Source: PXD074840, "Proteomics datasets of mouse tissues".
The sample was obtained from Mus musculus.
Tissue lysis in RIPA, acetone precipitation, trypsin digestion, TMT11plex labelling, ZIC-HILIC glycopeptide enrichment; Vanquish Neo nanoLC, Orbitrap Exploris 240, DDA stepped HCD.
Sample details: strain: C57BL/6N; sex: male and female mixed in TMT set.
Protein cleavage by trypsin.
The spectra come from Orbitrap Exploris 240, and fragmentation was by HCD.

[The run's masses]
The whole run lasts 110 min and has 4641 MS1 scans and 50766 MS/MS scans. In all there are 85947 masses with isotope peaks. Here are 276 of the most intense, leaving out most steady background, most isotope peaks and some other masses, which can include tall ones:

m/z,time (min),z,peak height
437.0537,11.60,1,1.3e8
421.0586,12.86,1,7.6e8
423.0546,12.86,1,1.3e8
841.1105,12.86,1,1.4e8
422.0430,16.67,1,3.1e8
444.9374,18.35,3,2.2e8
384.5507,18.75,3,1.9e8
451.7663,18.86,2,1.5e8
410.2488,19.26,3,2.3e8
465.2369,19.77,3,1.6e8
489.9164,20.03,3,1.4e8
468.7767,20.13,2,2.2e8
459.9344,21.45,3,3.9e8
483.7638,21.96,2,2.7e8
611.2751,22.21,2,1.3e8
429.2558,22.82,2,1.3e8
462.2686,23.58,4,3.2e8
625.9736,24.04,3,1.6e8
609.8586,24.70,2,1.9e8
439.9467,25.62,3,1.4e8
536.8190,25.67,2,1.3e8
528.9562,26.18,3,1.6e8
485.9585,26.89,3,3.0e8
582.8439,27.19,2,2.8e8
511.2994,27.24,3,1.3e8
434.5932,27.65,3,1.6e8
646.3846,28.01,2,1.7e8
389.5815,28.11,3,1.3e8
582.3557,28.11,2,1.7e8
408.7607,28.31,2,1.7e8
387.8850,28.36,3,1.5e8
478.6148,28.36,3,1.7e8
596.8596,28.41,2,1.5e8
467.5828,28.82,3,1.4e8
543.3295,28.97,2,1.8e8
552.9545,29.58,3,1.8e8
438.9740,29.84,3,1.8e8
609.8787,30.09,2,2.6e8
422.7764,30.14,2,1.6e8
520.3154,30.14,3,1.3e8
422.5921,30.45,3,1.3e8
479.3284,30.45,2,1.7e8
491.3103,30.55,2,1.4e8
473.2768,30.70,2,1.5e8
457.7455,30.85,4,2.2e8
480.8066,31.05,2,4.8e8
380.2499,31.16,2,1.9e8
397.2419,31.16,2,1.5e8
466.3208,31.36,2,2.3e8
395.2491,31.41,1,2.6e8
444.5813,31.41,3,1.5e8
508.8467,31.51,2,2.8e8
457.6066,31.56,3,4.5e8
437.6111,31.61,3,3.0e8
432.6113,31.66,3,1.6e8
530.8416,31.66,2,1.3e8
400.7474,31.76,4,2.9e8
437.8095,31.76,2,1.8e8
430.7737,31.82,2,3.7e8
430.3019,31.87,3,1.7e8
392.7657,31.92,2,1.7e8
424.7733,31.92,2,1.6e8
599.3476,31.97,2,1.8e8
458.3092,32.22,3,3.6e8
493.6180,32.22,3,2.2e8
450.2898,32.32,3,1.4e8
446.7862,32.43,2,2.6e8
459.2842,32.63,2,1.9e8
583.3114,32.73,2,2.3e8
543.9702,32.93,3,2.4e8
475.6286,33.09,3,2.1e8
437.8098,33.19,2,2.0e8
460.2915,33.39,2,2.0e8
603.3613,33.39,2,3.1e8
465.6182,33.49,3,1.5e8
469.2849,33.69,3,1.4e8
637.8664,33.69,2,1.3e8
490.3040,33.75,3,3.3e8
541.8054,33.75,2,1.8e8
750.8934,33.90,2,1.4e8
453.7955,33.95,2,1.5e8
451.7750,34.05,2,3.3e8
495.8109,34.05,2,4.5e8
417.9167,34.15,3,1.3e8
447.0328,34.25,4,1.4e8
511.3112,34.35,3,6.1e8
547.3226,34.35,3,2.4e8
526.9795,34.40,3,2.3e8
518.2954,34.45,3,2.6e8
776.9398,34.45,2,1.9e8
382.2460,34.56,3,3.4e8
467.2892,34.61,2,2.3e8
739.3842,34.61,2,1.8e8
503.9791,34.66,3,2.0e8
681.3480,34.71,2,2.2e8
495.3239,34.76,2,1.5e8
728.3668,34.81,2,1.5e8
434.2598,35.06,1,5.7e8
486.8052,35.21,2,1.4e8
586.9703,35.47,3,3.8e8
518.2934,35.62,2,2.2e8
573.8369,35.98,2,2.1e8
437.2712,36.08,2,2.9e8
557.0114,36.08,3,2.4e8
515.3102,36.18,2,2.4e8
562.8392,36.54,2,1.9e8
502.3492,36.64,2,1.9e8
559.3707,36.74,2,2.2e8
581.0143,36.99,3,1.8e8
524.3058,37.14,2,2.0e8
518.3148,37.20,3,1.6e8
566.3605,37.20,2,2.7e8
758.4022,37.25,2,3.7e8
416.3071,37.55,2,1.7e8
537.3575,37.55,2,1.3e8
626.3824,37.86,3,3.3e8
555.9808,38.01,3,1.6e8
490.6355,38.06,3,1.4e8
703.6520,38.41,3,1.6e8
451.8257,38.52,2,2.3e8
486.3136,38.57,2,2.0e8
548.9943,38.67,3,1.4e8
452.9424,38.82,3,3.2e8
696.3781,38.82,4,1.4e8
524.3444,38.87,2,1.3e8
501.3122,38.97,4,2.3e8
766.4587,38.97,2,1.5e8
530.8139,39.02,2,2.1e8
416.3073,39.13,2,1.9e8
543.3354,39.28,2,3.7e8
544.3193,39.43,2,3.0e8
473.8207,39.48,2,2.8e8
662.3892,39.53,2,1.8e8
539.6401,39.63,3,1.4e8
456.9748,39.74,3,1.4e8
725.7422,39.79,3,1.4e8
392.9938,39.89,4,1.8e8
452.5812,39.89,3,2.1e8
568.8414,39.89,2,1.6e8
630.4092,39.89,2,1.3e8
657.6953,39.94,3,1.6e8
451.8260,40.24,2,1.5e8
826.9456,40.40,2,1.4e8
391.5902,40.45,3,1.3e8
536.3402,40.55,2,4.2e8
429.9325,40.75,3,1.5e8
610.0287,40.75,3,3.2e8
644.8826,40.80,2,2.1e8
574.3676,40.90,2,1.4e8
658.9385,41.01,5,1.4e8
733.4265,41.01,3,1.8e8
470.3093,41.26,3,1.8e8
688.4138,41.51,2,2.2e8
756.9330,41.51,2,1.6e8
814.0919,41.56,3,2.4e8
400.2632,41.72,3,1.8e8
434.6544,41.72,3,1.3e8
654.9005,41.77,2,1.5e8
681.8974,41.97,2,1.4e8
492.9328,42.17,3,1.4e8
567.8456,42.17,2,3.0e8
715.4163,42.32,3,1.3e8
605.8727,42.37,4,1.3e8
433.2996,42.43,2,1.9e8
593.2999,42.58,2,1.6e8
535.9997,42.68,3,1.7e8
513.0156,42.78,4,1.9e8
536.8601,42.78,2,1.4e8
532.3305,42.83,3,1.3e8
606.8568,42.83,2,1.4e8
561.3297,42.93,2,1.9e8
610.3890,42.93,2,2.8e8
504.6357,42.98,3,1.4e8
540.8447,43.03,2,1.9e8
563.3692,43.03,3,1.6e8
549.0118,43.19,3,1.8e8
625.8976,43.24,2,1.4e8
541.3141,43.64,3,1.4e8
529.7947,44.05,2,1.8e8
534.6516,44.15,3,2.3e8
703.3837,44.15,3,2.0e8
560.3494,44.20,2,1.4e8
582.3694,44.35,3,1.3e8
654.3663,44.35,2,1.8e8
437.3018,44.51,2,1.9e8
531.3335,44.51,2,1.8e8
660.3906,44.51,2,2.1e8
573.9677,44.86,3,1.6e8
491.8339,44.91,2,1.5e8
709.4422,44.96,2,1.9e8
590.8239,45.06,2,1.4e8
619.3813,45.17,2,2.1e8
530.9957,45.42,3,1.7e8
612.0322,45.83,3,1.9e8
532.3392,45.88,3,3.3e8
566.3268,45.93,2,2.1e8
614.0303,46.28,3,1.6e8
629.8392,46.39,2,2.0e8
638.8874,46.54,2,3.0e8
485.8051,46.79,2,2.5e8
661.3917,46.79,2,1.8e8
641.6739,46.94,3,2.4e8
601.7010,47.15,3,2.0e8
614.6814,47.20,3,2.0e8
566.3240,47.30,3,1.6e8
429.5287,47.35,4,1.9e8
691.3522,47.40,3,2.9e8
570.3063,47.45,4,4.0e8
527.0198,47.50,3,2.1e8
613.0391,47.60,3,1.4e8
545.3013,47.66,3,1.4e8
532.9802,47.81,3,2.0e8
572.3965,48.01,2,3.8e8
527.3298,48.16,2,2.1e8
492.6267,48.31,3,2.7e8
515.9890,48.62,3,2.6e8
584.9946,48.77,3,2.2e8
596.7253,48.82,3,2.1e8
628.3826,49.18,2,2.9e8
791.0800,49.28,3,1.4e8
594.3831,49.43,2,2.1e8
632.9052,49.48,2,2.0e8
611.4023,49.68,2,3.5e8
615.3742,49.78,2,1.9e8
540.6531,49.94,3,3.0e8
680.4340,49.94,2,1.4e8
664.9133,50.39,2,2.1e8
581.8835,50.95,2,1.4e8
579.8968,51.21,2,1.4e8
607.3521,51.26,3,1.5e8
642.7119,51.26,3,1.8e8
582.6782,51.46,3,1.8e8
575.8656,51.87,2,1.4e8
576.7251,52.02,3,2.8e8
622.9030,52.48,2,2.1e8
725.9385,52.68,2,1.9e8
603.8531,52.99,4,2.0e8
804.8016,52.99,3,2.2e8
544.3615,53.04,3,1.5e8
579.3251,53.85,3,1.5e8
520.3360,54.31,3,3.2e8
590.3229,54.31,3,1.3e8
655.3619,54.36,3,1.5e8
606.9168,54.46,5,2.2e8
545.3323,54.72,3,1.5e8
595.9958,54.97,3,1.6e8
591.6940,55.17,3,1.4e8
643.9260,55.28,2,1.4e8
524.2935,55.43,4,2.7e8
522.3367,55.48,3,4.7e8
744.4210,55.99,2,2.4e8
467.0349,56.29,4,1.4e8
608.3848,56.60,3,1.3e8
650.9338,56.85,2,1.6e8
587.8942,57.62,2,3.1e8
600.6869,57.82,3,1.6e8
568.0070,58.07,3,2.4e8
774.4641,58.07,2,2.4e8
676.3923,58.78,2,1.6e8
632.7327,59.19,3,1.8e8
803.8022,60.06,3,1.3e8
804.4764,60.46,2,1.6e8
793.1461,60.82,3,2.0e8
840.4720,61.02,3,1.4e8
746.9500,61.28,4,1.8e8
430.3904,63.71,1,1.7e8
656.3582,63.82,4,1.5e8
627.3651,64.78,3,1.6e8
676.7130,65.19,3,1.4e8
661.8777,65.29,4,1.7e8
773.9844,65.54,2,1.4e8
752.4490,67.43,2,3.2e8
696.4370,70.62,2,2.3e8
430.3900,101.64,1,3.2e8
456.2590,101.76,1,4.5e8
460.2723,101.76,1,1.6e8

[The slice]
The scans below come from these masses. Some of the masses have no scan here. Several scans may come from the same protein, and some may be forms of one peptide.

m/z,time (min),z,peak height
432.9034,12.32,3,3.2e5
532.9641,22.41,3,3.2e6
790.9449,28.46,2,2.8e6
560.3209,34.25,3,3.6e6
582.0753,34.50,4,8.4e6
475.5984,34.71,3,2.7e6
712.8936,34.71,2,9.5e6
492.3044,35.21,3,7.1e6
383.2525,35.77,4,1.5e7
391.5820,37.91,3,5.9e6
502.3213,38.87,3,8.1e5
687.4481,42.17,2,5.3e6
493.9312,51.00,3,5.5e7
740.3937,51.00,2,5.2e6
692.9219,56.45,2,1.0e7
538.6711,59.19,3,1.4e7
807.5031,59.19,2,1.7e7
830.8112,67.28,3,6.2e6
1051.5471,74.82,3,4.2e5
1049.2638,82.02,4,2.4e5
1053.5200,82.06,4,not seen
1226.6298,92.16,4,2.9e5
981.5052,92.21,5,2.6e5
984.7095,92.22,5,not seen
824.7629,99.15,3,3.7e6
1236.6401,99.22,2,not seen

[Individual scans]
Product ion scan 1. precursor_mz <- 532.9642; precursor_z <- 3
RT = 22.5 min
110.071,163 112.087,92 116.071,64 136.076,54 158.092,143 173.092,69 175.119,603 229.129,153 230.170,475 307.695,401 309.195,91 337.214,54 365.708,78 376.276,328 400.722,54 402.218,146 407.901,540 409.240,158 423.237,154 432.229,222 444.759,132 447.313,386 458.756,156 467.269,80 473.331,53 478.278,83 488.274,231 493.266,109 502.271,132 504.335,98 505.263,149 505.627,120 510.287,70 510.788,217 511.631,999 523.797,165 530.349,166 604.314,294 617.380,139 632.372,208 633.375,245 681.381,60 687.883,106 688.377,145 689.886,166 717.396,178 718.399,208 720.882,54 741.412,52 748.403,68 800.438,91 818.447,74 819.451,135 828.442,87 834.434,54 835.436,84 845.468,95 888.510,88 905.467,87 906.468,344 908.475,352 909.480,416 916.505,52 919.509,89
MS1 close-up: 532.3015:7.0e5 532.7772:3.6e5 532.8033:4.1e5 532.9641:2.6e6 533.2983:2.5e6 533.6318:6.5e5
Leading candidate: [+229.1629]-RLDSGSASM[+15.9949]AK[+229.1629]
Estimated confidence: 99%
Runners-up: none found
Source protein: Long-chain specific acyl-CoA dehydrogenase, mitochondrial (Acadl, P51174)
Ions assigned: {"112.087": "imm(R-NH3)", "230.170": "intact tag", "307.695": "b3++", "376.276": "y1", "423.237": "b6++", "447.313": "y2", "458.756": "b7++", "493.266": "b8-H2O++", "502.271": "b8++", "511.631": "precursor-CH4SO+++", "530.349": "y3-CH4SO", "617.380": "y4-CH4SO", "681.381": "y4", "741.412": "b5-NH3", "828.442": "b6-NH3", "845.468": "b6", "888.510": "a7", "916.505": "b7", "919.509": "y8-CH4SO"}
Likely also present: [+229.1629]-SDTALTAR (2+, m/z 532.30): y1 175.119, b2 432.229, b4 604.314, y6 632.372, b5 717.396, b6 818.447

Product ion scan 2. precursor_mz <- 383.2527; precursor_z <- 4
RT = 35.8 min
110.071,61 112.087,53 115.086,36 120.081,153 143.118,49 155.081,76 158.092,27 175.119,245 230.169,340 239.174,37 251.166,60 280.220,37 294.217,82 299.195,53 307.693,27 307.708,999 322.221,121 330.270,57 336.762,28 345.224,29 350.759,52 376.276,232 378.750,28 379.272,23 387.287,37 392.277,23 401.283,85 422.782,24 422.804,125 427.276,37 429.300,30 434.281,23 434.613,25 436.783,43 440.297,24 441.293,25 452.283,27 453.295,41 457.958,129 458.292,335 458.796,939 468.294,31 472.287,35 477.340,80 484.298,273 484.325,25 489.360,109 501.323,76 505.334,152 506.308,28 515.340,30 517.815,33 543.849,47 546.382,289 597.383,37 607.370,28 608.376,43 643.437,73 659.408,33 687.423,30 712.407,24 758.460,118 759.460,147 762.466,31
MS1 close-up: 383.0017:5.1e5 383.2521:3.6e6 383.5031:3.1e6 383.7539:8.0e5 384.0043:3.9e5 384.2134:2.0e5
Leading candidate: [+229.1629]-K[+229.1629]LTDIGIRR
Estimated confidence: 99%
Runners-up: none found
Source protein: a variant or close relative of Long-chain specific acyl-CoA dehydrogenase, mitochondrial (Acadl, P51174)
Ions assigned: {"112.087": "imm(R-NH3)", "158.092": "y1-NH3", "175.119": "y1", "230.169": "intact tag", "251.166": "y4++", "294.217": "b1++", "299.195": "y5-NH3++", "307.708": "y5++", "350.759": "b2++", "378.750": "precursor-H2O++++", "392.277": "b3-H2O++", "401.283": "b3++", "427.276": "y3-NH3", "440.297": "int. IGIR", "458.796": "b4++", "472.287": "y8++", "484.298": "y4-NH3", "501.323": "y4", "515.340": "b5++", "543.849": "b6++", "597.383": "y5-NH3", "712.407": "y6-NH3"}

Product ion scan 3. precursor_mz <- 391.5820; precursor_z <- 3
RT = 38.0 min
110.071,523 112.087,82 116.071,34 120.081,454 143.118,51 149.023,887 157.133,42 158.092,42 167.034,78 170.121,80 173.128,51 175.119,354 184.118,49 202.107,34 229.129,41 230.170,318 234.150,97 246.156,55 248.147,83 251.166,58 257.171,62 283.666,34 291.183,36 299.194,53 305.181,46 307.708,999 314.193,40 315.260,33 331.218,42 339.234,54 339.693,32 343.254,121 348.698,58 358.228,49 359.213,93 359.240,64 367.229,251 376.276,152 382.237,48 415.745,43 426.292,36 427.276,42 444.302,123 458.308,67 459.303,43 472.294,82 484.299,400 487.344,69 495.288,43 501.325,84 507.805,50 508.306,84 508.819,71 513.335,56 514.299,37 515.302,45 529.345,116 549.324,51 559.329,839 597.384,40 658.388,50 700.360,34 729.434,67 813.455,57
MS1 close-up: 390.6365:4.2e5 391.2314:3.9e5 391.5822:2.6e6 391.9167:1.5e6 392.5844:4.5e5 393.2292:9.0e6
Compared with scan 2, this peptide measures about 357.26 Da lighter. Shared peaks include scan 2's y1, y4, y4++ and y5++.
Leading candidate: [+229.1629]-LTDIGIRR
Estimated confidence: 99%
Runners-up: none found
Source protein: a variant or close relative of Long-chain specific acyl-CoA dehydrogenase, mitochondrial (Acadl, P51174)
Ions assigned: {"112.087": "imm(R-NH3)", "158.092": "y1-NH3", "175.119": "y1", "230.170": "intact tag", "251.166": "y4++", "299.194": "y5-NH3++", "307.708": "y5++", "314.193": "y2-NH3", "315.260": "a1", "331.218": "y2", "343.254": "b1", "415.745": "y7++", "426.292": "b2-H2O", "427.276": "y3-NH3", "444.302": "b2", "484.299": "y4-NH3", "501.325": "y4", "559.329": "b3", "597.384": "y5-NH3", "729.434": "b5", "813.455": "y7-NH3"}

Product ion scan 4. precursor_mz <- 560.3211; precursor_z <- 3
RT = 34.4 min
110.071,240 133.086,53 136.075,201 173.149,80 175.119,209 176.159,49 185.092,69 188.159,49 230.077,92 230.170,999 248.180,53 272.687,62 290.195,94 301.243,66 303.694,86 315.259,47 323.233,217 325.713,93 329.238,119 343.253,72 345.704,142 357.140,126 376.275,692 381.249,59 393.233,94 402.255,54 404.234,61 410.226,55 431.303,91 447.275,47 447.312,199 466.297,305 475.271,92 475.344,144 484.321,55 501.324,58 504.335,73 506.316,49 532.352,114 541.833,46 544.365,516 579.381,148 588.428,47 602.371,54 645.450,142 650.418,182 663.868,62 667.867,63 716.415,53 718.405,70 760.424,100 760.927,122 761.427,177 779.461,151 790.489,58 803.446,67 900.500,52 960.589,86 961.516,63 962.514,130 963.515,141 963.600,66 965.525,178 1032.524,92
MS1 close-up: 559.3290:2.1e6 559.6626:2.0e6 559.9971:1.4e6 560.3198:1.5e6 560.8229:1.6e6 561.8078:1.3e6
Leading candidate: [+229.1629]-VHLAEPSGDPAK[+229.1629]
Estimated confidence: 99%
Runners-up: none found
Source protein: 14 kDa phosphohistidine phosphatase (Phpt1, Q9DAK9)
Ions assigned: {"110.071": "imm(H)", "230.170": "intact tag", "272.687": "y3++", "290.195": "b3++", "301.243": "a1", "325.713": "b4++", "329.238": "b1", "357.140": "int. PSGD", "376.275": "y1", "447.312": "y2", "466.297": "b2", "544.365": "y3", "579.381": "b3", "650.418": "b4", "716.415": "y5", "779.461": "b5", "803.446": "y6", "900.500": "y7"}

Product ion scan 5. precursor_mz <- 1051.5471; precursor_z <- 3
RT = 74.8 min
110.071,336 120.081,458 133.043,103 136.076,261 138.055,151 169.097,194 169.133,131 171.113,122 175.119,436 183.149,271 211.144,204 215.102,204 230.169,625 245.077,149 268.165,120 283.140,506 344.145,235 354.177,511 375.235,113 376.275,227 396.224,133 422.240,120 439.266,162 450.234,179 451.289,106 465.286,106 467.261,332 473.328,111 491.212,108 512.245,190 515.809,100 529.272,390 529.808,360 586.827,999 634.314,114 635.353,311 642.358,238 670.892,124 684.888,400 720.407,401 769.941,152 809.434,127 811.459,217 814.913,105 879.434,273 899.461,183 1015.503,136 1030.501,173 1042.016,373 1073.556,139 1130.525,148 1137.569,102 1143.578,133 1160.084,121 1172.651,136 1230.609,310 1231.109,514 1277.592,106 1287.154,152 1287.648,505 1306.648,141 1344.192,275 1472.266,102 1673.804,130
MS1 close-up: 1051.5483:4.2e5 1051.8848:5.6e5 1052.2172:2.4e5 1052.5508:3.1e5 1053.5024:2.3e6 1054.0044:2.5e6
Leading candidate: LPANALLGEENK[+229.1629]GFYYLMQELPQER
Estimated confidence: 99%
Runners-up: none found
Source protein: Long-chain specific acyl-CoA dehydrogenase, mitochondrial (Acadl, P51174)
Ions assigned: {"120.081": "imm(F)", "136.076": "imm(Y)", "175.119": "y1", "183.149": "a2", "211.144": "b2", "230.169": "intact tag", "283.140": "int. PAN", "354.177": "int. PANA", "396.224": "b4", "439.266": "a5", "450.234": "y7++", "467.261": "b5", "512.245": "y4-NH3", "529.272": "y4", "642.358": "y5", "899.461": "y7", "1030.501": "y8", "1137.569": "y16++", "1143.578": "y9", "1230.609": "y18++", "1231.109": "y18++ 13C", "1287.154": "y19++", "1306.648": "y10", "1673.804": "y13"}

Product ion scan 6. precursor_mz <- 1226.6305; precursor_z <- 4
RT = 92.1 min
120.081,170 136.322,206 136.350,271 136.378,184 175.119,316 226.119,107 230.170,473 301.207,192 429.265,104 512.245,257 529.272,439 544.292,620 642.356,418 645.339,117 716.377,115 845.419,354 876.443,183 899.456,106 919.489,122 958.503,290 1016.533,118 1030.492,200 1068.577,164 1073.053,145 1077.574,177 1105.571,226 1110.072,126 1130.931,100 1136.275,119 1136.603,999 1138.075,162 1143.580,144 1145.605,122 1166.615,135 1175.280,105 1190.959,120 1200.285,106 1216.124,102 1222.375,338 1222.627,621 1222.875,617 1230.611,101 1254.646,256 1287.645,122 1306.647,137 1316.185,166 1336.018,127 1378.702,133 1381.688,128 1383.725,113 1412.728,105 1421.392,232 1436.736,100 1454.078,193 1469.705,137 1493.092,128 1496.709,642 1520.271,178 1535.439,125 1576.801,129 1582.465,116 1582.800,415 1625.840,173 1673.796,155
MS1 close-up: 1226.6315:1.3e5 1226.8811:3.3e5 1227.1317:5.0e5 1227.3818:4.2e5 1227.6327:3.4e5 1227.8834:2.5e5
Relative to scan 5, the neutral mass is about 1750.87 Da heavier. Shared peaks include that scan's y4, y5, y7, y8, y9, y10, y13 and y18++.
Leading candidate: [+229.1629]-AQDTAELFFEDVRLPANALLGEENK[+229.1629]GFYYLMQELPQER
Estimated confidence: 99%
Runners-up: none found
Source protein: Long-chain specific acyl-CoA dehydrogenase, mitochondrial (Acadl, P51174)
Ions assigned: {"120.081": "imm(F)", "175.119": "y1", "226.119": "int. PQ", "230.170": "intact tag", "301.207": "b1", "429.265": "b2", "512.245": "y4-NH3", "529.272": "y4", "544.292": "b3", "642.356": "y5", "645.339": "b4", "716.377": "b5", "845.419": "b6", "876.443": "b13++", "899.456": "y7", "958.503": "b7", "1030.492": "y8", "1073.053": "y15++", "1077.574": "b25+++", "1105.571": "b8", "1136.603": "y27+++", "1143.580": "y9", "1145.605": "b27+++", "1222.375": "precursor-NH3++++", "1222.627": "precursor-NH3++++ 13C", "1222.875": "precursor-NH3++++ 13C2", "1230.611": "y18++", "1306.647": "y10", "1381.688": "b10", "1421.392": "b33+++", "1454.078": "y35+++", "1469.705": "y11", "1496.709": "b11", "1520.271": "y24++", "1673.796": "y13"}

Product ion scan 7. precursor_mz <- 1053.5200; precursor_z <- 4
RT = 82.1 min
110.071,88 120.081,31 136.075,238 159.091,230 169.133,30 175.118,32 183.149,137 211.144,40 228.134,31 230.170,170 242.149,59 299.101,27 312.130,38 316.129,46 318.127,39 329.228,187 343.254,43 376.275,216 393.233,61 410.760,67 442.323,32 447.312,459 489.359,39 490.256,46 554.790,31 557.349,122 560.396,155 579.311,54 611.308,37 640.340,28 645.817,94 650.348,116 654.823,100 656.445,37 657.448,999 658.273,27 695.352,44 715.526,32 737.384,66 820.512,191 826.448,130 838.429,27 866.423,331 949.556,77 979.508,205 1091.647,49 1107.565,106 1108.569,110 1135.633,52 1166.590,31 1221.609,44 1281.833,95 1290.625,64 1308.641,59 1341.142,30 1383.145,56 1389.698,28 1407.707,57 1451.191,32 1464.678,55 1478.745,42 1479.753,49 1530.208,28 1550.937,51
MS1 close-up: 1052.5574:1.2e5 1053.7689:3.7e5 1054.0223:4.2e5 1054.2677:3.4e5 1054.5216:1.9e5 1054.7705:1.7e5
Leading candidate: [+229.1629]-YWASELQNSVAYEC[+57.0215]VQLHGGWGYM[+15.9949]WEYPIAK[+229.1629] as its M+1 isotope
Estimated confidence: 90%
Runners-up: none found
Source protein: Long-chain specific acyl-CoA dehydrogenase, mitochondrial (Acadl, P51174)
Ions assigned: {"110.071": "imm(H)", "136.075": "imm(Y)", "159.091": "imm(W)", "183.149": "int. PI-CO", "211.144": "int. PI", "228.134": "int. VQ", "230.170": "intact tag", "242.149": "int. LQ", "316.129": "int. WE", "329.228": "y4++", "376.275": "y1", "393.233": "b1", "410.760": "y5++", "447.312": "y2", "560.396": "y3", "579.311": "b2", "650.348": "b3", "657.448": "y4", "737.384": "b4", "820.512": "y5", "838.429": "a5", "866.423": "b5", "949.556": "y6", "979.508": "b6", "1107.565": "b7", "1108.569": "b7 13C", "1135.633": "y7", "1221.609": "b8", "1290.625": "b9-H2O", "1308.641": "b9", "1383.145": "b22++", "1389.698": "b10-H2O", "1407.707": "b10", "1464.678": "b23++", "1478.745": "b11", "1479.753": "b11 13C"}

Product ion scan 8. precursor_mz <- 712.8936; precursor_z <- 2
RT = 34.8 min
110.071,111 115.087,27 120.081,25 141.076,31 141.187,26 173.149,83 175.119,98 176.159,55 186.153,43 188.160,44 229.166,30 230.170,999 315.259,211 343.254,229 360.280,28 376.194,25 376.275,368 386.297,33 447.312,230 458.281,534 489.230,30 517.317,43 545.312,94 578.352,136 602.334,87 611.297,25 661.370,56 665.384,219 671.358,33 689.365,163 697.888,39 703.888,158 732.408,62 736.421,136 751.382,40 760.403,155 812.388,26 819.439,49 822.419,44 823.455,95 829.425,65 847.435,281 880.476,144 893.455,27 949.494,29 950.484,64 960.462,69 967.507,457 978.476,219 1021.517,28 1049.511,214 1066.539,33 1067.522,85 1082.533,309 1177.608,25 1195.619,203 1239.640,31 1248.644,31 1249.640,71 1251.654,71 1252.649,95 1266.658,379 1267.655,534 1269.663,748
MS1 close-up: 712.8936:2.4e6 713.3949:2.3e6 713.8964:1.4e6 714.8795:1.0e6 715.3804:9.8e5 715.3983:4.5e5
Leading candidate: [+229.1629]-LDSGSASMAK[+229.1629]
Estimated confidence: 99%
Runners-up: none found
Source protein: Long-chain specific acyl-CoA dehydrogenase, mitochondrial (Acadl, P51174)
Ions assigned: {"230.170": "intact tag", "315.259": "a1", "343.254": "b1", "376.275": "y1", "447.312": "y2", "458.281": "b2", "517.317": "a3", "545.312": "b3", "578.352": "y3", "602.334": "b4", "661.370": "a5", "665.384": "y4", "671.358": "b5-H2O", "689.365": "b5", "703.888": "precursor-H2O++", "732.408": "a6", "736.421": "y5", "760.403": "b6", "819.439": "a7", "823.455": "y6", "829.425": "b7-H2O", "847.435": "b7", "880.476": "y7", "949.494": "y8-H2O", "950.484": "y8-NH3", "960.462": "b8-H2O", "967.507": "y8", "978.476": "b8", "1021.517": "a9", "1049.511": "b9", "1082.533": "y9"}

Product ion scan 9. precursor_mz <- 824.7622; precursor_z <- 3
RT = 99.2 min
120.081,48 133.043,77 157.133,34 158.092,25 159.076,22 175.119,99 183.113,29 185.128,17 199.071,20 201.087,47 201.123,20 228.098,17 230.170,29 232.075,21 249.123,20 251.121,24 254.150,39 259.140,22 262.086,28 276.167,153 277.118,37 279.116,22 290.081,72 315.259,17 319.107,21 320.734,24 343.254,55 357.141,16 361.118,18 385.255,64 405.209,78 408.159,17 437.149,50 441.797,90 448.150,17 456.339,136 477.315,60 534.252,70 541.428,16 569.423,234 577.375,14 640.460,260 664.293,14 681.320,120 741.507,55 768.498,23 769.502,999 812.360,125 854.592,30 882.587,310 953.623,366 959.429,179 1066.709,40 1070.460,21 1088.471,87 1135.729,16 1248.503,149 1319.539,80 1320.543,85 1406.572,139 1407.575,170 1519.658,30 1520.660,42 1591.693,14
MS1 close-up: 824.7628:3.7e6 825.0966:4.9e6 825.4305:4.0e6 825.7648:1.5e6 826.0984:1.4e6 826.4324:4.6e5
Leading candidate: [+229.1629]-LLIAELAISAC[+57.0215]EFMFEETR
Estimated confidence: 99%
Runners-up: none found
Source protein: Long-chain specific acyl-CoA dehydrogenase, mitochondrial (Acadl, P51174)
Ions assigned: {"120.081": "imm(F)", "133.043": "imm(C(cam))", "157.133": "int. IA-CO", "158.092": "y1-NH3", "159.076": "int. SA", "175.119": "y1", "183.113": "int. IS-H2O", "185.128": "int. IA", "201.087": "int. AE", "201.123": "int. IS", "230.170": "intact tag", "232.075": "int. AC[+57.0215]", "249.123": "int. EF-CO", "251.121": "int. FM-CO", "259.140": "y2-NH3", "262.086": "int. C[+57.0215]E-CO", "276.167": "y2", "277.118": "int. EF", "279.116": "int. FM", "290.081": "int. C[+57.0215]E", "315.259": "a1", "319.107": "int. SAC[+57.0215]", "343.254": "b1", "361.118": "int. AC[+57.0215]E", "405.209": "y3", "408.159": "int. EFM", "437.149": "int. C[+57.0215]EF", "448.150": "int. SAC[+57.0215]E", "456.339": "b2", "534.252": "y4", "541.428": "a3", "569.423": "b3", "640.460": "b4", "664.293": "y5-NH3", "681.320": "y5", "741.507": "a5", "769.502": "b5", "812.360": "y6", "854.592": "a6", "882.587": "b6", "953.623": "b7", "959.429": "y7", "1066.709": "b8", "1070.460": "y8-H2O", "1088.471": "y8", "1135.729": "b9-H2O", "1248.503": "y9", "1319.539": "y10", "1320.543": "y10 13C", "1406.572": "y11", "1407.575": "y11 13C", "1519.658": "y12", "1520.660": "y12 13C"}

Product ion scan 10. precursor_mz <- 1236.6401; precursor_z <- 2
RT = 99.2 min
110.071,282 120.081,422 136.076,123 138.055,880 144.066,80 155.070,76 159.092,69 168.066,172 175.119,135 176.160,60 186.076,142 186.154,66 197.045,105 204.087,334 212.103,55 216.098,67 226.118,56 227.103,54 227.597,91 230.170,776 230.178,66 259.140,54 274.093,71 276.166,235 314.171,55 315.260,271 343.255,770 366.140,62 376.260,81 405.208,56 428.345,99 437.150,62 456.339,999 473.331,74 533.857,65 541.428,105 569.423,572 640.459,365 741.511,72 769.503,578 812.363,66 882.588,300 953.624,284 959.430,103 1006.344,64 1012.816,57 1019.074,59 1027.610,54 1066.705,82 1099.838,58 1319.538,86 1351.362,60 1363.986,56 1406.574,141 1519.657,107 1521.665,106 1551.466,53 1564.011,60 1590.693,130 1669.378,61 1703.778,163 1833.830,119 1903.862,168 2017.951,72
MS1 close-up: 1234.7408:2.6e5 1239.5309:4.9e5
Same neutral mass as scan 9, in a different charge state and at about the same time. Recurring here: scan 9's y1, y2, y3, y6, y7, y10, y11 and y12.
Leading candidate: [+229.1629]-LLIAELAISAC[+57.0215]EFMFEETR
Estimated confidence: 99%
Runners-up: none found
Source protein: Long-chain specific acyl-CoA dehydrogenase, mitochondrial (Acadl, P51174)
Ions assigned: {"120.081": "imm(F)", "175.119": "y1", "230.170": "intact tag", "259.140": "y2-NH3", "276.166": "y2", "314.171": "int. IAE", "315.260": "a1", "343.255": "b1", "405.208": "y3", "428.345": "a2", "437.150": "int. C[+57.0215]EF", "456.339": "b2", "541.428": "a3", "569.423": "b3", "640.459": "b4", "741.511": "a5", "769.503": "b5", "812.363": "y6", "882.588": "b6", "953.624": "b7", "959.430": "y7", "1066.705": "b8", "1319.538": "y10", "1406.574": "y11", "1519.657": "y12", "1590.693": "y13", "1703.778": "y14", "1903.862": "y16"}

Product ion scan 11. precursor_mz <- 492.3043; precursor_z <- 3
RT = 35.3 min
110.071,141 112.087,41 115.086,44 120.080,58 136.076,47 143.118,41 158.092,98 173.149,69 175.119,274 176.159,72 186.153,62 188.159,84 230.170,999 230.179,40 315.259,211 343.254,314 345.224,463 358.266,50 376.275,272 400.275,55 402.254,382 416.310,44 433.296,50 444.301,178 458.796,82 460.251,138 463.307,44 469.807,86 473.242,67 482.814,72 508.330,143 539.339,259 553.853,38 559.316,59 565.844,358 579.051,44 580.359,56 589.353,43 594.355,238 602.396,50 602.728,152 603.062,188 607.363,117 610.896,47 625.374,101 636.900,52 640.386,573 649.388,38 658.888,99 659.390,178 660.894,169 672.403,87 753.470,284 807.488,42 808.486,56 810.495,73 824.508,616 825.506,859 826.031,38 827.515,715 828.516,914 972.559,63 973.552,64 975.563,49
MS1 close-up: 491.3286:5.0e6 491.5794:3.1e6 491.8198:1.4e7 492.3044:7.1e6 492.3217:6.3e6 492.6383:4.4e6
Leading candidate: [+229.1629]-TK[+229.1629]DIVN[+0.9840]GLR
Estimated confidence: 99%
Runners-up: none found
Source protein: F-actin-capping protein subunit beta (Capzb, P47757)
Ions assigned: {"112.087": "imm(R-NH3)", "158.092": "y1-NH3", "175.119": "y1", "230.170": "intact tag", "345.224": "y3", "402.254": "b3++", "458.796": "b4++", "460.251": "y4", "508.330": "b5++", "559.316": "y5", "565.844": "b6++", "594.355": "b7++", "672.403": "y6"}

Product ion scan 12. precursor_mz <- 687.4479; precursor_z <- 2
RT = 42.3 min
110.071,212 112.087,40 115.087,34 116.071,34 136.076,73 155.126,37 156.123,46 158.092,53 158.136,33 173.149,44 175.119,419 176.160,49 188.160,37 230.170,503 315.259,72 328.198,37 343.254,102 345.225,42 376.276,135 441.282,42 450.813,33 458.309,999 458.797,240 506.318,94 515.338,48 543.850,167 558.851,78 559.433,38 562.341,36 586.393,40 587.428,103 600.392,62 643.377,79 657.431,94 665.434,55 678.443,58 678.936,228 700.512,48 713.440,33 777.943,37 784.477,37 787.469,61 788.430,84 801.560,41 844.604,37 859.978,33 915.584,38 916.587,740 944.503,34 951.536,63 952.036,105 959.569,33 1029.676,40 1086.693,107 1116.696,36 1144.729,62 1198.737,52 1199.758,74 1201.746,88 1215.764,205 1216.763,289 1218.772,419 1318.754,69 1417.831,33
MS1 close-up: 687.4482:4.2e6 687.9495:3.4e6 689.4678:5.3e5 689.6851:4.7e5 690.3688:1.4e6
Compared with scan 2, the neutral mass is about 156.10 Da lighter. Shared peaks include that scan's b4++, b5++, b6++ and y1. Moved by the same mass: that scan's y4 to 345.225 (y3 here).
Leading candidate: [+229.1629]-K[+229.1629]LTDIGIR
Estimated confidence: 99%
Runners-up: none found
Source protein: a variant or close relative of Long-chain specific acyl-CoA dehydrogenase, mitochondrial (Acadl, P51174)
Ions assigned: {"112.087": "imm(R-NH3)", "158.092": "y1-NH3", "175.119": "y1", "230.170": "intact tag", "328.198": "y3-NH3", "345.225": "y3", "441.282": "y4-NH3", "458.309": "y4", "458.797": "b4++", "515.338": "b5++", "543.850": "b6++", "559.433": "a1", "587.428": "b1", "600.392": "b7++", "678.443": "precursor-H2O++", "678.936": "precursor-NH3++", "700.512": "b2", "787.469": "y7", "801.560": "b3", "916.587": "b4", "1029.676": "b5", "1086.693": "b6"}

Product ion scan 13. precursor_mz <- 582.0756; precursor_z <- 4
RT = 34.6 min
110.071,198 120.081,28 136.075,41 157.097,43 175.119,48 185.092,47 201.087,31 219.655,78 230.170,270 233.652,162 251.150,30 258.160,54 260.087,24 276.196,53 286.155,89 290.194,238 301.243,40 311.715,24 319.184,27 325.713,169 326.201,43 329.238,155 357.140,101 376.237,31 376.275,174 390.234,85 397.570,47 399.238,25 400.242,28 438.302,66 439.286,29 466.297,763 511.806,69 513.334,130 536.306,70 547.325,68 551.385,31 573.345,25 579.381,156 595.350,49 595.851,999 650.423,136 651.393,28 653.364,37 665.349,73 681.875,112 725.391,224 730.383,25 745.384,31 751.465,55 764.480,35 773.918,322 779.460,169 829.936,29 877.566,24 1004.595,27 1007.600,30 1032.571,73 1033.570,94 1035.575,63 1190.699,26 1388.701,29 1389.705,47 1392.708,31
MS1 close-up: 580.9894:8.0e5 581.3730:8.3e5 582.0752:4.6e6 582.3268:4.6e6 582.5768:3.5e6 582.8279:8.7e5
Relative to scan 4, this peptide measures about 646.33 Da heavier. The peaks in common include that scan's b1, b2, b3, b3++, b4, b4++, b5 and y1. Shifted by that mass, divided by the ion's charge: that scan's y3 to 1190.699 (y6 here), y3++ to 595.851 (y6++ here).
Leading candidate: [+229.1629]-VHLAEPSGDPAK[+229.1629]EC[+57.0215]K[+229.1629]
Estimated confidence: 99%
Runners-up: none found
Source protein: 14 kDa phosphohistidine phosphatase (Phpt1, Q9DAK9)
Ions assigned: {"110.071": "imm(H)", "157.097": "int. PS-CO", "185.092": "int. PS", "201.087": "int. AE", "230.170": "intact tag", "233.652": "b2++", "251.150": "int. HL", "260.087": "int. SGD", "290.194": "b3++", "301.243": "a1", "325.713": "b4++", "329.238": "b1", "357.140": "int. PSGD", "376.275": "y1", "390.234": "b5++", "397.570": "y6+++", "438.302": "a2", "466.297": "b2", "511.806": "y4++", "536.306": "y2", "547.325": "y5++", "551.385": "a3", "579.381": "b3", "595.851": "y6++", "650.423": "b4", "653.364": "y7++", "665.349": "y3", "681.875": "y8++", "725.391": "y9++", "751.465": "a5", "773.918": "y10++", "779.460": "b5", "1004.595": "y4-H2O", "1190.699": "y6"}

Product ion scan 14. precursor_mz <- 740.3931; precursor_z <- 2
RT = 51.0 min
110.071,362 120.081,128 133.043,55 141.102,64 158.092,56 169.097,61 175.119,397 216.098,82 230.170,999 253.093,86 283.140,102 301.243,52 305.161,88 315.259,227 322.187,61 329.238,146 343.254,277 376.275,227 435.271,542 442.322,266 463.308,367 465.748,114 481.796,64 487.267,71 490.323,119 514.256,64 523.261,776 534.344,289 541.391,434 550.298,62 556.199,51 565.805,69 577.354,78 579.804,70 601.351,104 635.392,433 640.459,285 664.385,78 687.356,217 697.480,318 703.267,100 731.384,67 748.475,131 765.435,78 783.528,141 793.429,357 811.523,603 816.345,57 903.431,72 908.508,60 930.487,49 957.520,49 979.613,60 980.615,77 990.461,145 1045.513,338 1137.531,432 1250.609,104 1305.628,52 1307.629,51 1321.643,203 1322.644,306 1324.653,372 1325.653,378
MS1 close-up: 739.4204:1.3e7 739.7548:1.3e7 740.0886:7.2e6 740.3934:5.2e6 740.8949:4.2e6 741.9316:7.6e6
Leading candidate: [+229.1629]-IFSSEHDIFR
Estimated confidence: 99%
Runners-up: none found
Source protein: Long-chain specific acyl-CoA dehydrogenase, mitochondrial (Acadl, P51174)
Ions assigned: {"110.071": "imm(H)", "120.081": "imm(F)", "158.092": "y1-NH3", "175.119": "y1", "230.170": "intact tag", "253.093": "int. HD", "305.161": "y2-NH3", "315.259": "a1", "322.187": "y2", "343.254": "b1", "435.271": "y3", "465.748": "b6++", "490.323": "b2", "514.256": "b7-H2O++", "523.261": "b7++", "550.298": "y4", "577.354": "b3", "579.804": "b8++", "664.385": "b4", "687.356": "y5", "731.384": "precursor-H2O++", "765.435": "a5", "793.429": "b5", "903.431": "y7", "930.487": "b6", "990.461": "y8", "1045.513": "b7", "1137.531": "y9"}
Likely also present: [+229.1629]-VIVVGNPANTNC[+57.0215]LTASK[+229.1629] (3+, m/z 739.42): y1 376.275, b2 442.322, y2 463.308, y3 534.344, b3 541.391, y4 635.392, b4 640.459, b5 697.480, y5 748.475, b6 811.523, y6 908.508, b8 979.613

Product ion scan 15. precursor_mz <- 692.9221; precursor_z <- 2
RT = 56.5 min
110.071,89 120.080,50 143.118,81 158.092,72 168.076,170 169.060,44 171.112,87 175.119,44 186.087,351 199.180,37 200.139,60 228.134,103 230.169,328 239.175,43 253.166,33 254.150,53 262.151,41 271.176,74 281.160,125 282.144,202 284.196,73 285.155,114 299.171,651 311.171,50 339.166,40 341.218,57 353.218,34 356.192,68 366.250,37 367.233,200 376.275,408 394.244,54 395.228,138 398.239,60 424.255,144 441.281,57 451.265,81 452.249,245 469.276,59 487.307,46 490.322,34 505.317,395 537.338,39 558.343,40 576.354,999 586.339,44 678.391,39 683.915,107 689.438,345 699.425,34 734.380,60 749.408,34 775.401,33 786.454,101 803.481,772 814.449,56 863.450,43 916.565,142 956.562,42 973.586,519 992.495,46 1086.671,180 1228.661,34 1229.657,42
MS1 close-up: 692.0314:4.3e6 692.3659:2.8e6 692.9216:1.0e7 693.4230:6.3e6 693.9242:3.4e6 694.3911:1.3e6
Leading candidate: QGLLGINIAEK[+229.1629]
Estimated confidence: 99%
Runners-up: none found
Source protein: Long-chain specific acyl-CoA dehydrogenase, mitochondrial (Acadl, P51174)
Ions assigned: {"143.118": "int. GL-CO", "158.092": "a2", "168.076": "b2-H2O", "169.060": "b2-NH3", "171.112": "int. GL", "186.087": "b2", "200.139": "int. IN-CO", "228.134": "int. IN", "230.169": "intact tag", "271.176": "a3", "281.160": "b3-H2O", "282.144": "b3-NH3", "284.196": "int. GLL", "285.155": "int. GIN", "299.171": "b3", "341.218": "int. INI", "376.275": "y1", "394.244": "b4-H2O", "395.228": "b4-NH3", "398.239": "int. LGIN", "441.281": "a5", "451.265": "b5-H2O", "452.249": "b5-NH3", "469.276": "b5", "487.307": "y2-H2O", "505.317": "y2", "558.343": "y3-H2O", "576.354": "y3", "678.391": "b7-H2O", "683.915": "precursor-H2O++", "689.438": "y4", "786.454": "y5-NH3", "803.481": "y5", "916.565": "y6", "956.562": "y7-NH3", "973.586": "y7", "1086.671": "y8"}

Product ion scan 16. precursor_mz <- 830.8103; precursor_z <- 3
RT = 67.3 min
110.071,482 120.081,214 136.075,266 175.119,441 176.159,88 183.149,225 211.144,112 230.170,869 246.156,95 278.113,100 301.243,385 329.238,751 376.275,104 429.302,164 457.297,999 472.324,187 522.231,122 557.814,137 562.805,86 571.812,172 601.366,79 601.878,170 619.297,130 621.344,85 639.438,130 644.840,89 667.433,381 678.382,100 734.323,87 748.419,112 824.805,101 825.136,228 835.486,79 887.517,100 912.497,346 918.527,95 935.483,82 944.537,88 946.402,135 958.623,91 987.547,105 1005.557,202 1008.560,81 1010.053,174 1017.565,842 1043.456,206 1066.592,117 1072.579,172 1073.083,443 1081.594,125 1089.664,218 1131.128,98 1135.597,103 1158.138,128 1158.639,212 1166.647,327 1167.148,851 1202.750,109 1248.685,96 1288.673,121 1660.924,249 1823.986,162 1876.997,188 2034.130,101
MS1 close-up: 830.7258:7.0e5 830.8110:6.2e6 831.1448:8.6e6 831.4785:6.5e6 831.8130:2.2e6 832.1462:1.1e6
Leading candidate: [+229.1629]-VQPIYGGTNEIMK[+229.1629]ELIAR
Estimated confidence: 99%
Runners-up: none found
Source protein: Long-chain specific acyl-CoA dehydrogenase, mitochondrial (Acadl, P51174)
Ions assigned: {"136.075": "imm(Y)", "175.119": "y1", "183.149": "int. PI-CO", "211.144": "int. PI", "230.170": "intact tag", "246.156": "y2", "278.113": "int. YGG", "301.243": "a1", "329.238": "b1", "429.302": "a2", "457.297": "b2", "472.324": "y4", "601.366": "y5", "601.878": "y8++", "639.438": "a4", "667.433": "b4", "824.805": "precursor-H2O+++", "825.136": "precursor-NH3+++", "887.517": "b6", "912.497": "y14++", "944.537": "b7", "958.623": "y6", "1008.560": "y16-H2O++", "1010.053": "b14++", "1017.565": "y16++", "1066.592": "b15++", "1072.579": "y17-H2O++", "1073.083": "y17-NH3++", "1081.594": "y17++", "1089.664": "y7", "1202.750": "y8", "1288.673": "b10", "1660.924": "y13", "1823.986": "y14", "2034.130": "y16"}

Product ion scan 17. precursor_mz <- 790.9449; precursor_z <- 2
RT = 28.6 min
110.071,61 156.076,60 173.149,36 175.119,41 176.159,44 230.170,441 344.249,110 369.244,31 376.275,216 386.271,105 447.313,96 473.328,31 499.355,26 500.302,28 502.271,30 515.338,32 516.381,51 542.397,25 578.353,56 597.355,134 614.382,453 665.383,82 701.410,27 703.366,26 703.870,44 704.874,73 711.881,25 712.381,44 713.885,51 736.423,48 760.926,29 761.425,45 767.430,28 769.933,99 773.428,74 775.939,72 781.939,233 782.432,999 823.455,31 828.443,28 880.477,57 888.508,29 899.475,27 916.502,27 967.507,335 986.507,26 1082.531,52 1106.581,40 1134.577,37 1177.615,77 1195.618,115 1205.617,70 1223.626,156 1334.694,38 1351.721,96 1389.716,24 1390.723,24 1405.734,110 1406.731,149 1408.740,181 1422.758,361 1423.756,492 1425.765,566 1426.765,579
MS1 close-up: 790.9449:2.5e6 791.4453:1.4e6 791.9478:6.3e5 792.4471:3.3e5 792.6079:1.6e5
Against scan 1, the neutral mass is about 16.00 Da lighter. The peaks in common include that scan's b7, b8++, y1 and y2. Shifted by that mass: that scan's y4 to 665.383.
Leading candidate: [+229.1629]-RLDSGSASMAK[+229.1629]
Estimated confidence: 99%
Runners-up: none found
Source protein: Long-chain specific acyl-CoA dehydrogenase, mitochondrial (Acadl, P51174)
Ions assigned: {"230.170": "intact tag", "376.275": "y1", "386.271": "b1", "447.313": "y2", "499.355": "b2", "502.271": "b8++", "578.353": "y3", "597.355": "b3-NH3", "614.382": "b3", "665.383": "y4", "701.410": "b4", "736.423": "y5", "781.939": "precursor-H2O++", "782.432": "precursor-NH3++", "823.455": "y6", "828.443": "b6-NH3", "880.477": "y7", "888.508": "a7", "899.475": "b7-NH3", "916.502": "b7", "967.507": "y8", "986.507": "b8-NH3", "1082.531": "y9", "1106.581": "a9", "1134.577": "b9", "1177.615": "y10-H2O", "1195.618": "y10", "1205.617": "b10"}

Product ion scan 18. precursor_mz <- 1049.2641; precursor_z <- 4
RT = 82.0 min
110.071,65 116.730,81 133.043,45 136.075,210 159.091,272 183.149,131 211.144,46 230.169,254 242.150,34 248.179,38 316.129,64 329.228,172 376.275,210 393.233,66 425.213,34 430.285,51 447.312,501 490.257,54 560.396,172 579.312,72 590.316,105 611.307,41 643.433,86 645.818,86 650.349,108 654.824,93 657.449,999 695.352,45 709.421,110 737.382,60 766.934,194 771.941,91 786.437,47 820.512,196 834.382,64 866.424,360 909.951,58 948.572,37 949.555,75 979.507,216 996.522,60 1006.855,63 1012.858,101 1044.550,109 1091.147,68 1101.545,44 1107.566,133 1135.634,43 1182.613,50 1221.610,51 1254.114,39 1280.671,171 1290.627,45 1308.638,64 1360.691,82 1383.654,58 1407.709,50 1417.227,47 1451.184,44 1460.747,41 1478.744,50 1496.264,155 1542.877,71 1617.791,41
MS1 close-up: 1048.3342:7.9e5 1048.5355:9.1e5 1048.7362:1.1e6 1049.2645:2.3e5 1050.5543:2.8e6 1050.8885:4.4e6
Leading candidate: [+229.1629]-YWASELQNSVAYEC[+57.0215]VQLHGGWGYMWEYPIAK[+229.1629]
Estimated confidence: 99%
Runners-up: none found
Source protein: Long-chain specific acyl-CoA dehydrogenase, mitochondrial (Acadl, P51174)
Ions assigned: {"110.071": "imm(H)", "133.043": "imm(C(cam))", "136.075": "imm(Y)", "159.091": "imm(W)", "183.149": "int. PI-CO", "211.144": "int. PI", "230.169": "intact tag", "242.150": "int. LQ", "316.129": "int. WE", "329.228": "y4++", "376.275": "y1", "393.233": "b1", "430.285": "y2-NH3", "447.312": "y2", "560.396": "y3", "579.312": "b2", "650.349": "b3", "657.449": "y4", "737.382": "b4", "820.512": "y5", "866.424": "b5", "949.555": "y6", "979.507": "b6", "1107.566": "b7", "1135.634": "y7", "1221.610": "b8", "1290.627": "b9-H2O", "1308.638": "b9", "1407.709": "b10", "1460.747": "b11-H2O", "1478.744": "b11"}

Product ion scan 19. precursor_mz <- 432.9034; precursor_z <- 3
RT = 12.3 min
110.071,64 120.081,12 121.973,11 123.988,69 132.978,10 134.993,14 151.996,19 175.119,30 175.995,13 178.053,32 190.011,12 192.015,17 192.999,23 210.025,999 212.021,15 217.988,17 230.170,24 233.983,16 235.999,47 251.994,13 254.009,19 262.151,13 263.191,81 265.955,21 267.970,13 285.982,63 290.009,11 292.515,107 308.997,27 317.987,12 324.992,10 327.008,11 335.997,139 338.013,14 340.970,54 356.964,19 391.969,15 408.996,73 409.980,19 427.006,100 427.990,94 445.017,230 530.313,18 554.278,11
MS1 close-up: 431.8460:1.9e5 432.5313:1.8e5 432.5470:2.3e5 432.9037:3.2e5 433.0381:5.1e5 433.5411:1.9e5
Leading candidate: [+229.1629]-VSNVNHNQR
Estimated confidence: 90%
Runners-up: none found
Source protein: Large ribosomal subunit protein uL2m (Mrpl2, Q9D773)
Ions assigned: {"110.071": "imm(H)", "175.119": "y1", "230.170": "intact tag", "530.313": "b3", "554.278": "y4"}

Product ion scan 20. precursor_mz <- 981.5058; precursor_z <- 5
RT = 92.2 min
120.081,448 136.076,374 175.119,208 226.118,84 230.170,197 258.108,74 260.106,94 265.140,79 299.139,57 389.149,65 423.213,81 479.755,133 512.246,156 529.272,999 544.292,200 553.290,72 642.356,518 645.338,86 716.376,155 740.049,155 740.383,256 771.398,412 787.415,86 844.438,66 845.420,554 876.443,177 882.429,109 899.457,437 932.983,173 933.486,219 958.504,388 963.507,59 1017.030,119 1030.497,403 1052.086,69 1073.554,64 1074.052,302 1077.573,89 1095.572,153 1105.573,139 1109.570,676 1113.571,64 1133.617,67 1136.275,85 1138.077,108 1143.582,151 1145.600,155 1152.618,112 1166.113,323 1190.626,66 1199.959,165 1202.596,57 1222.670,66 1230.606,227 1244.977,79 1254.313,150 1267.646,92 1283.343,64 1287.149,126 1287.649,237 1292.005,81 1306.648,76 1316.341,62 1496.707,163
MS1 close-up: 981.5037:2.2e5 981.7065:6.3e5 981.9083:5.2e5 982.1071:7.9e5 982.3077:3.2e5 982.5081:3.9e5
The same neutral mass as scan 6, in a different charge state and at about the same time. The peaks in common include that scan's y1, y4, y5, y7, y8, y9, y10 and y18++.
Leading candidate: [+229.1629]-AQDTAELFFEDVRLPANALLGEENK[+229.1629]GFYYLMQELPQER
Estimated confidence: 99%
Runners-up: none found
Source protein: Long-chain specific acyl-CoA dehydrogenase, mitochondrial (Acadl, P51174)
Ions assigned: {"120.081": "imm(F)", "136.076": "imm(Y)", "175.119": "y1", "226.118": "int. PQ", "230.170": "intact tag", "258.108": "int. QE", "260.106": "int. MQ", "265.140": "y4++", "389.149": "int. MQE", "512.246": "y4-NH3", "529.272": "y4", "544.292": "b3", "642.356": "y5", "645.338": "b4", "716.376": "b5", "771.398": "y6", "845.420": "b6", "876.443": "b13++", "882.429": "y7-NH3", "899.457": "y7", "932.983": "b14++", "933.486": "b14++ 13C", "958.504": "b7", "1017.030": "b16++", "1030.497": "y8", "1074.052": "b17++", "1077.573": "b25+++", "1105.573": "b8", "1109.570": "b18++", "1143.582": "y9", "1145.600": "b27+++", "1166.113": "b19++", "1199.959": "b28+++", "1230.606": "y18++", "1254.313": "b29+++", "1287.149": "y19++", "1287.649": "y19++ 13C", "1292.005": "b30+++", "1306.648": "y10", "1496.707": "b11"}

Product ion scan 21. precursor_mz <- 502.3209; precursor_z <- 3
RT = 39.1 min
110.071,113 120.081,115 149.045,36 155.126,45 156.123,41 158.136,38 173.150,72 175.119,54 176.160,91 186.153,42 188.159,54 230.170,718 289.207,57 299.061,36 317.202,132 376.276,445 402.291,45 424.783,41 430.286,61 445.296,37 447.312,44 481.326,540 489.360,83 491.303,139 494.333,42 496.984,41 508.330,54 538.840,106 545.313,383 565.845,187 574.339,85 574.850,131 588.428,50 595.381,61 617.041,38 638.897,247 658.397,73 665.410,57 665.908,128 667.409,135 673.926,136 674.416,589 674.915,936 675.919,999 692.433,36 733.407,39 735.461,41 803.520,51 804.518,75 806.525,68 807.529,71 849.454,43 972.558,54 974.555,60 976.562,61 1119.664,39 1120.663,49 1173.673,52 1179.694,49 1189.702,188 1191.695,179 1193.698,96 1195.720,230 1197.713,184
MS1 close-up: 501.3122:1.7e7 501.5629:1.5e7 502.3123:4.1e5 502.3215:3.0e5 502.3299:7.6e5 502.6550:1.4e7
Leading candidate: not identified

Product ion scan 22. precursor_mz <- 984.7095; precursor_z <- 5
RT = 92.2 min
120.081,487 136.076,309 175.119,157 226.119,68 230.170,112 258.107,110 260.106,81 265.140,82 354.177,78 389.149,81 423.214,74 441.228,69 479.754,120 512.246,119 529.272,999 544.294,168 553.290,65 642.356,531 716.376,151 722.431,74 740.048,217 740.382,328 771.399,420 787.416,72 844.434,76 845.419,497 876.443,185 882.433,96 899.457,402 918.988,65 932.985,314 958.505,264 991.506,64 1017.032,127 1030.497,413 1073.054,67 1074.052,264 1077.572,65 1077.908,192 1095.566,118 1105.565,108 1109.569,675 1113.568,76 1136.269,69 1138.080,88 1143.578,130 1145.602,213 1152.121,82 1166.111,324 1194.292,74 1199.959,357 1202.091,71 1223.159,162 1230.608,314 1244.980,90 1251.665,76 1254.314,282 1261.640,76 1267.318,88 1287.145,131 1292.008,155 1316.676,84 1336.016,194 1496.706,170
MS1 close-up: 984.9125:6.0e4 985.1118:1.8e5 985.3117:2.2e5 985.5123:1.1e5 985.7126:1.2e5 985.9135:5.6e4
Relative to scan 6, this peptide measures about 16.02 Da heavier. Recurring here: that scan's b11, b13++, b25+++, b27+++, y1, y4, y5 and y7.
Leading candidate: [+229.1629]-AQDTAELFFEDVRLPANALLGEENK[+229.1629]GFYYLM[+15.9949]QELPQER
Estimated confidence: 99%
Runners-up: none found
Source protein: Long-chain specific acyl-CoA dehydrogenase, mitochondrial (Acadl, P51174)
Ions assigned: {"120.081": "imm(F)", "136.076": "imm(Y)", "175.119": "y1", "226.119": "int. PQ", "230.170": "intact tag", "258.107": "int. QE", "265.140": "y4++", "354.177": "int. PANA", "441.228": "y7-H2O++", "512.246": "y4-NH3", "529.272": "y4", "544.294": "b3", "642.356": "y5", "716.376": "b5", "771.399": "y6", "845.419": "b6", "876.443": "b13++", "882.433": "y7-NH3", "899.457": "y7", "932.985": "b14++", "958.505": "b7", "1017.032": "b16++", "1074.052": "b17++", "1077.572": "b25+++", "1077.908": "b25+++ 13C", "1105.565": "b8", "1109.569": "b18++", "1145.602": "b27+++", "1166.111": "b19++", "1199.959": "b28+++", "1254.314": "b29+++", "1292.008": "b30+++", "1496.706": "b11"}

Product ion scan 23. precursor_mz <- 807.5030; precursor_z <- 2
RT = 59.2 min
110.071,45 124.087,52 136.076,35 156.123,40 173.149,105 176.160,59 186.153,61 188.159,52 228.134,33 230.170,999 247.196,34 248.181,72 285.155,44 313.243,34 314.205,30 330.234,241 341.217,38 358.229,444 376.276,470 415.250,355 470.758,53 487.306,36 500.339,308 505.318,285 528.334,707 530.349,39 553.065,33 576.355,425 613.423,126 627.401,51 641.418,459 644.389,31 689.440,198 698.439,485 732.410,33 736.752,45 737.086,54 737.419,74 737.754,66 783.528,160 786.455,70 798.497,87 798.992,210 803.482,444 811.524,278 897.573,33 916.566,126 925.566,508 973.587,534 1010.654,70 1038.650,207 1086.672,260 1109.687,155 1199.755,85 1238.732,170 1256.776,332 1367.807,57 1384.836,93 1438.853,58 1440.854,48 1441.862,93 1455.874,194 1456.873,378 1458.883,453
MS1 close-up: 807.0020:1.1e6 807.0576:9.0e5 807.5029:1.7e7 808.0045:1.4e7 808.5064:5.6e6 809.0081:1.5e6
Compared with scan 15, this peptide measures about 229.16 Da heavier. Recurring here: scan 15's y1, y2, y3, y4, y5, y6, y7 and y8. Shifted by that mass: scan 15's b2 to 415.250, b3 to 528.334, b5 to 698.439.
Leading candidate: [+229.1629]-QGLLGINIAEK[+229.1629]
Estimated confidence: 99%
Runners-up: none found
Source protein: Long-chain specific acyl-CoA dehydrogenase, mitochondrial (Acadl, P51174)
Ions assigned: {"228.134": "int. IN", "230.170": "intact tag", "285.155": "int. GIN", "330.234": "a1", "341.217": "int. INI", "358.229": "b1", "376.276": "y1", "415.250": "b2", "487.306": "y2-H2O", "500.339": "a3", "505.318": "y2", "528.334": "b3", "576.355": "y3", "613.423": "a4", "641.418": "b4", "689.440": "y4", "698.439": "b5", "783.528": "a6", "786.455": "y5-NH3", "798.497": "precursor-H2O++", "798.992": "precursor-NH3++", "803.482": "y5", "811.524": "b6", "897.573": "a7", "916.566": "y6", "925.566": "b7", "973.587": "y7", "1010.654": "a8", "1038.650": "b8", "1086.672": "y8", "1109.687": "b9", "1199.755": "y9", "1238.732": "b10", "1256.776": "y10"}

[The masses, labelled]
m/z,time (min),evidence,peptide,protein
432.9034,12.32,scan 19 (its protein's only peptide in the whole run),[+229.1629]-VSNVNHNQR,Mrpl2 (rests on one peptide)
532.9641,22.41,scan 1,[+229.1629]-RLDSGSASM[+15.9949]AK[+229.1629],Acadl
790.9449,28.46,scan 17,[+229.1629]-RLDSGSASMAK[+229.1629],Acadl
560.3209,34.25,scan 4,[+229.1629]-VHLAEPSGDPAK[+229.1629],Phpt1
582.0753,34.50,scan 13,[+229.1629]-VHLAEPSGDPAK[+229.1629]EC[+57.0215]K[+229.1629],Phpt1
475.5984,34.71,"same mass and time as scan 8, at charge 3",[+229.1629]-LDSGSASMAK[+229.1629],Acadl
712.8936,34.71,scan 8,[+229.1629]-LDSGSASMAK[+229.1629],Acadl
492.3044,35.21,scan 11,[+229.1629]-TK[+229.1629]DIVN[+0.9840]GLR,Capzb
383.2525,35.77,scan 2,[+229.1629]-K[+229.1629]LTDIGIRR,a variant or close relative of Acadl
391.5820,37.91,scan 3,[+229.1629]-LTDIGIRR,a variant or close relative of Acadl
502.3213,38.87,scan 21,unknown,-
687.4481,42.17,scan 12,[+229.1629]-K[+229.1629]LTDIGIR,a variant or close relative of Acadl
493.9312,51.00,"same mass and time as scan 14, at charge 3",[+229.1629]-IFSSEHDIFR,Acadl
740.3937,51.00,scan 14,[+229.1629]-IFSSEHDIFR,Acadl
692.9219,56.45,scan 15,QGLLGINIAEK[+229.1629],Acadl
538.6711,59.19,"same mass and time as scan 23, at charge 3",[+229.1629]-QGLLGINIAEK[+229.1629],Acadl
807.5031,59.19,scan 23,[+229.1629]-QGLLGINIAEK[+229.1629],Acadl
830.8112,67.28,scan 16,[+229.1629]-VQPIYGGTNEIMK[+229.1629]ELIAR,Acadl
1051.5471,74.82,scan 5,LPANALLGEENK[+229.1629]GFYYLMQELPQER,Acadl
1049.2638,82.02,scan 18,[+229.1629]-YWASELQNSVAYEC[+57.0215]VQLHGGWGYMWEYPIAK[+229.1629],Acadl
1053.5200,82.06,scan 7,[+229.1629]-YWASELQNSVAYEC[+57.0215]VQLHGGWGYM[+15.9949]WEYPIAK[+229.1629] as its M+1 isotope,Acadl
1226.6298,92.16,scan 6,[+229.1629]-AQDTAELFFEDVRLPANALLGEENK[+229.1629]GFYYLMQELPQER,Acadl
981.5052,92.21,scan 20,[+229.1629]-AQDTAELFFEDVRLPANALLGEENK[+229.1629]GFYYLMQELPQER,Acadl
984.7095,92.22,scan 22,[+229.1629]-AQDTAELFFEDVRLPANALLGEENK[+229.1629]GFYYLM[+15.9949]QELPQER,Acadl
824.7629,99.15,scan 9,[+229.1629]-LLIAELAISAC[+57.0215]EFMFEETR,Acadl
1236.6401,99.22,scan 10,[+229.1629]-LLIAELAISAC[+57.0215]EFMFEETR,Acadl

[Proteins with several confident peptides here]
- Scans 1, 2, 3, 5, 6, 7, 8, 9, 10, 12, 14, 15, 16, 17, 18, 20, 22 and 23: 12 peptides of Long-chain specific acyl-CoA dehydrogenase, mitochondrial (Acadl, P51174) or of its close relatives.
- Scans 4 and 13: 2 peptides of 14 kDa phosphohistidine phosphatase (Phpt1, Q9DAK9). These scans cover residues 26-40 of its 124 residues.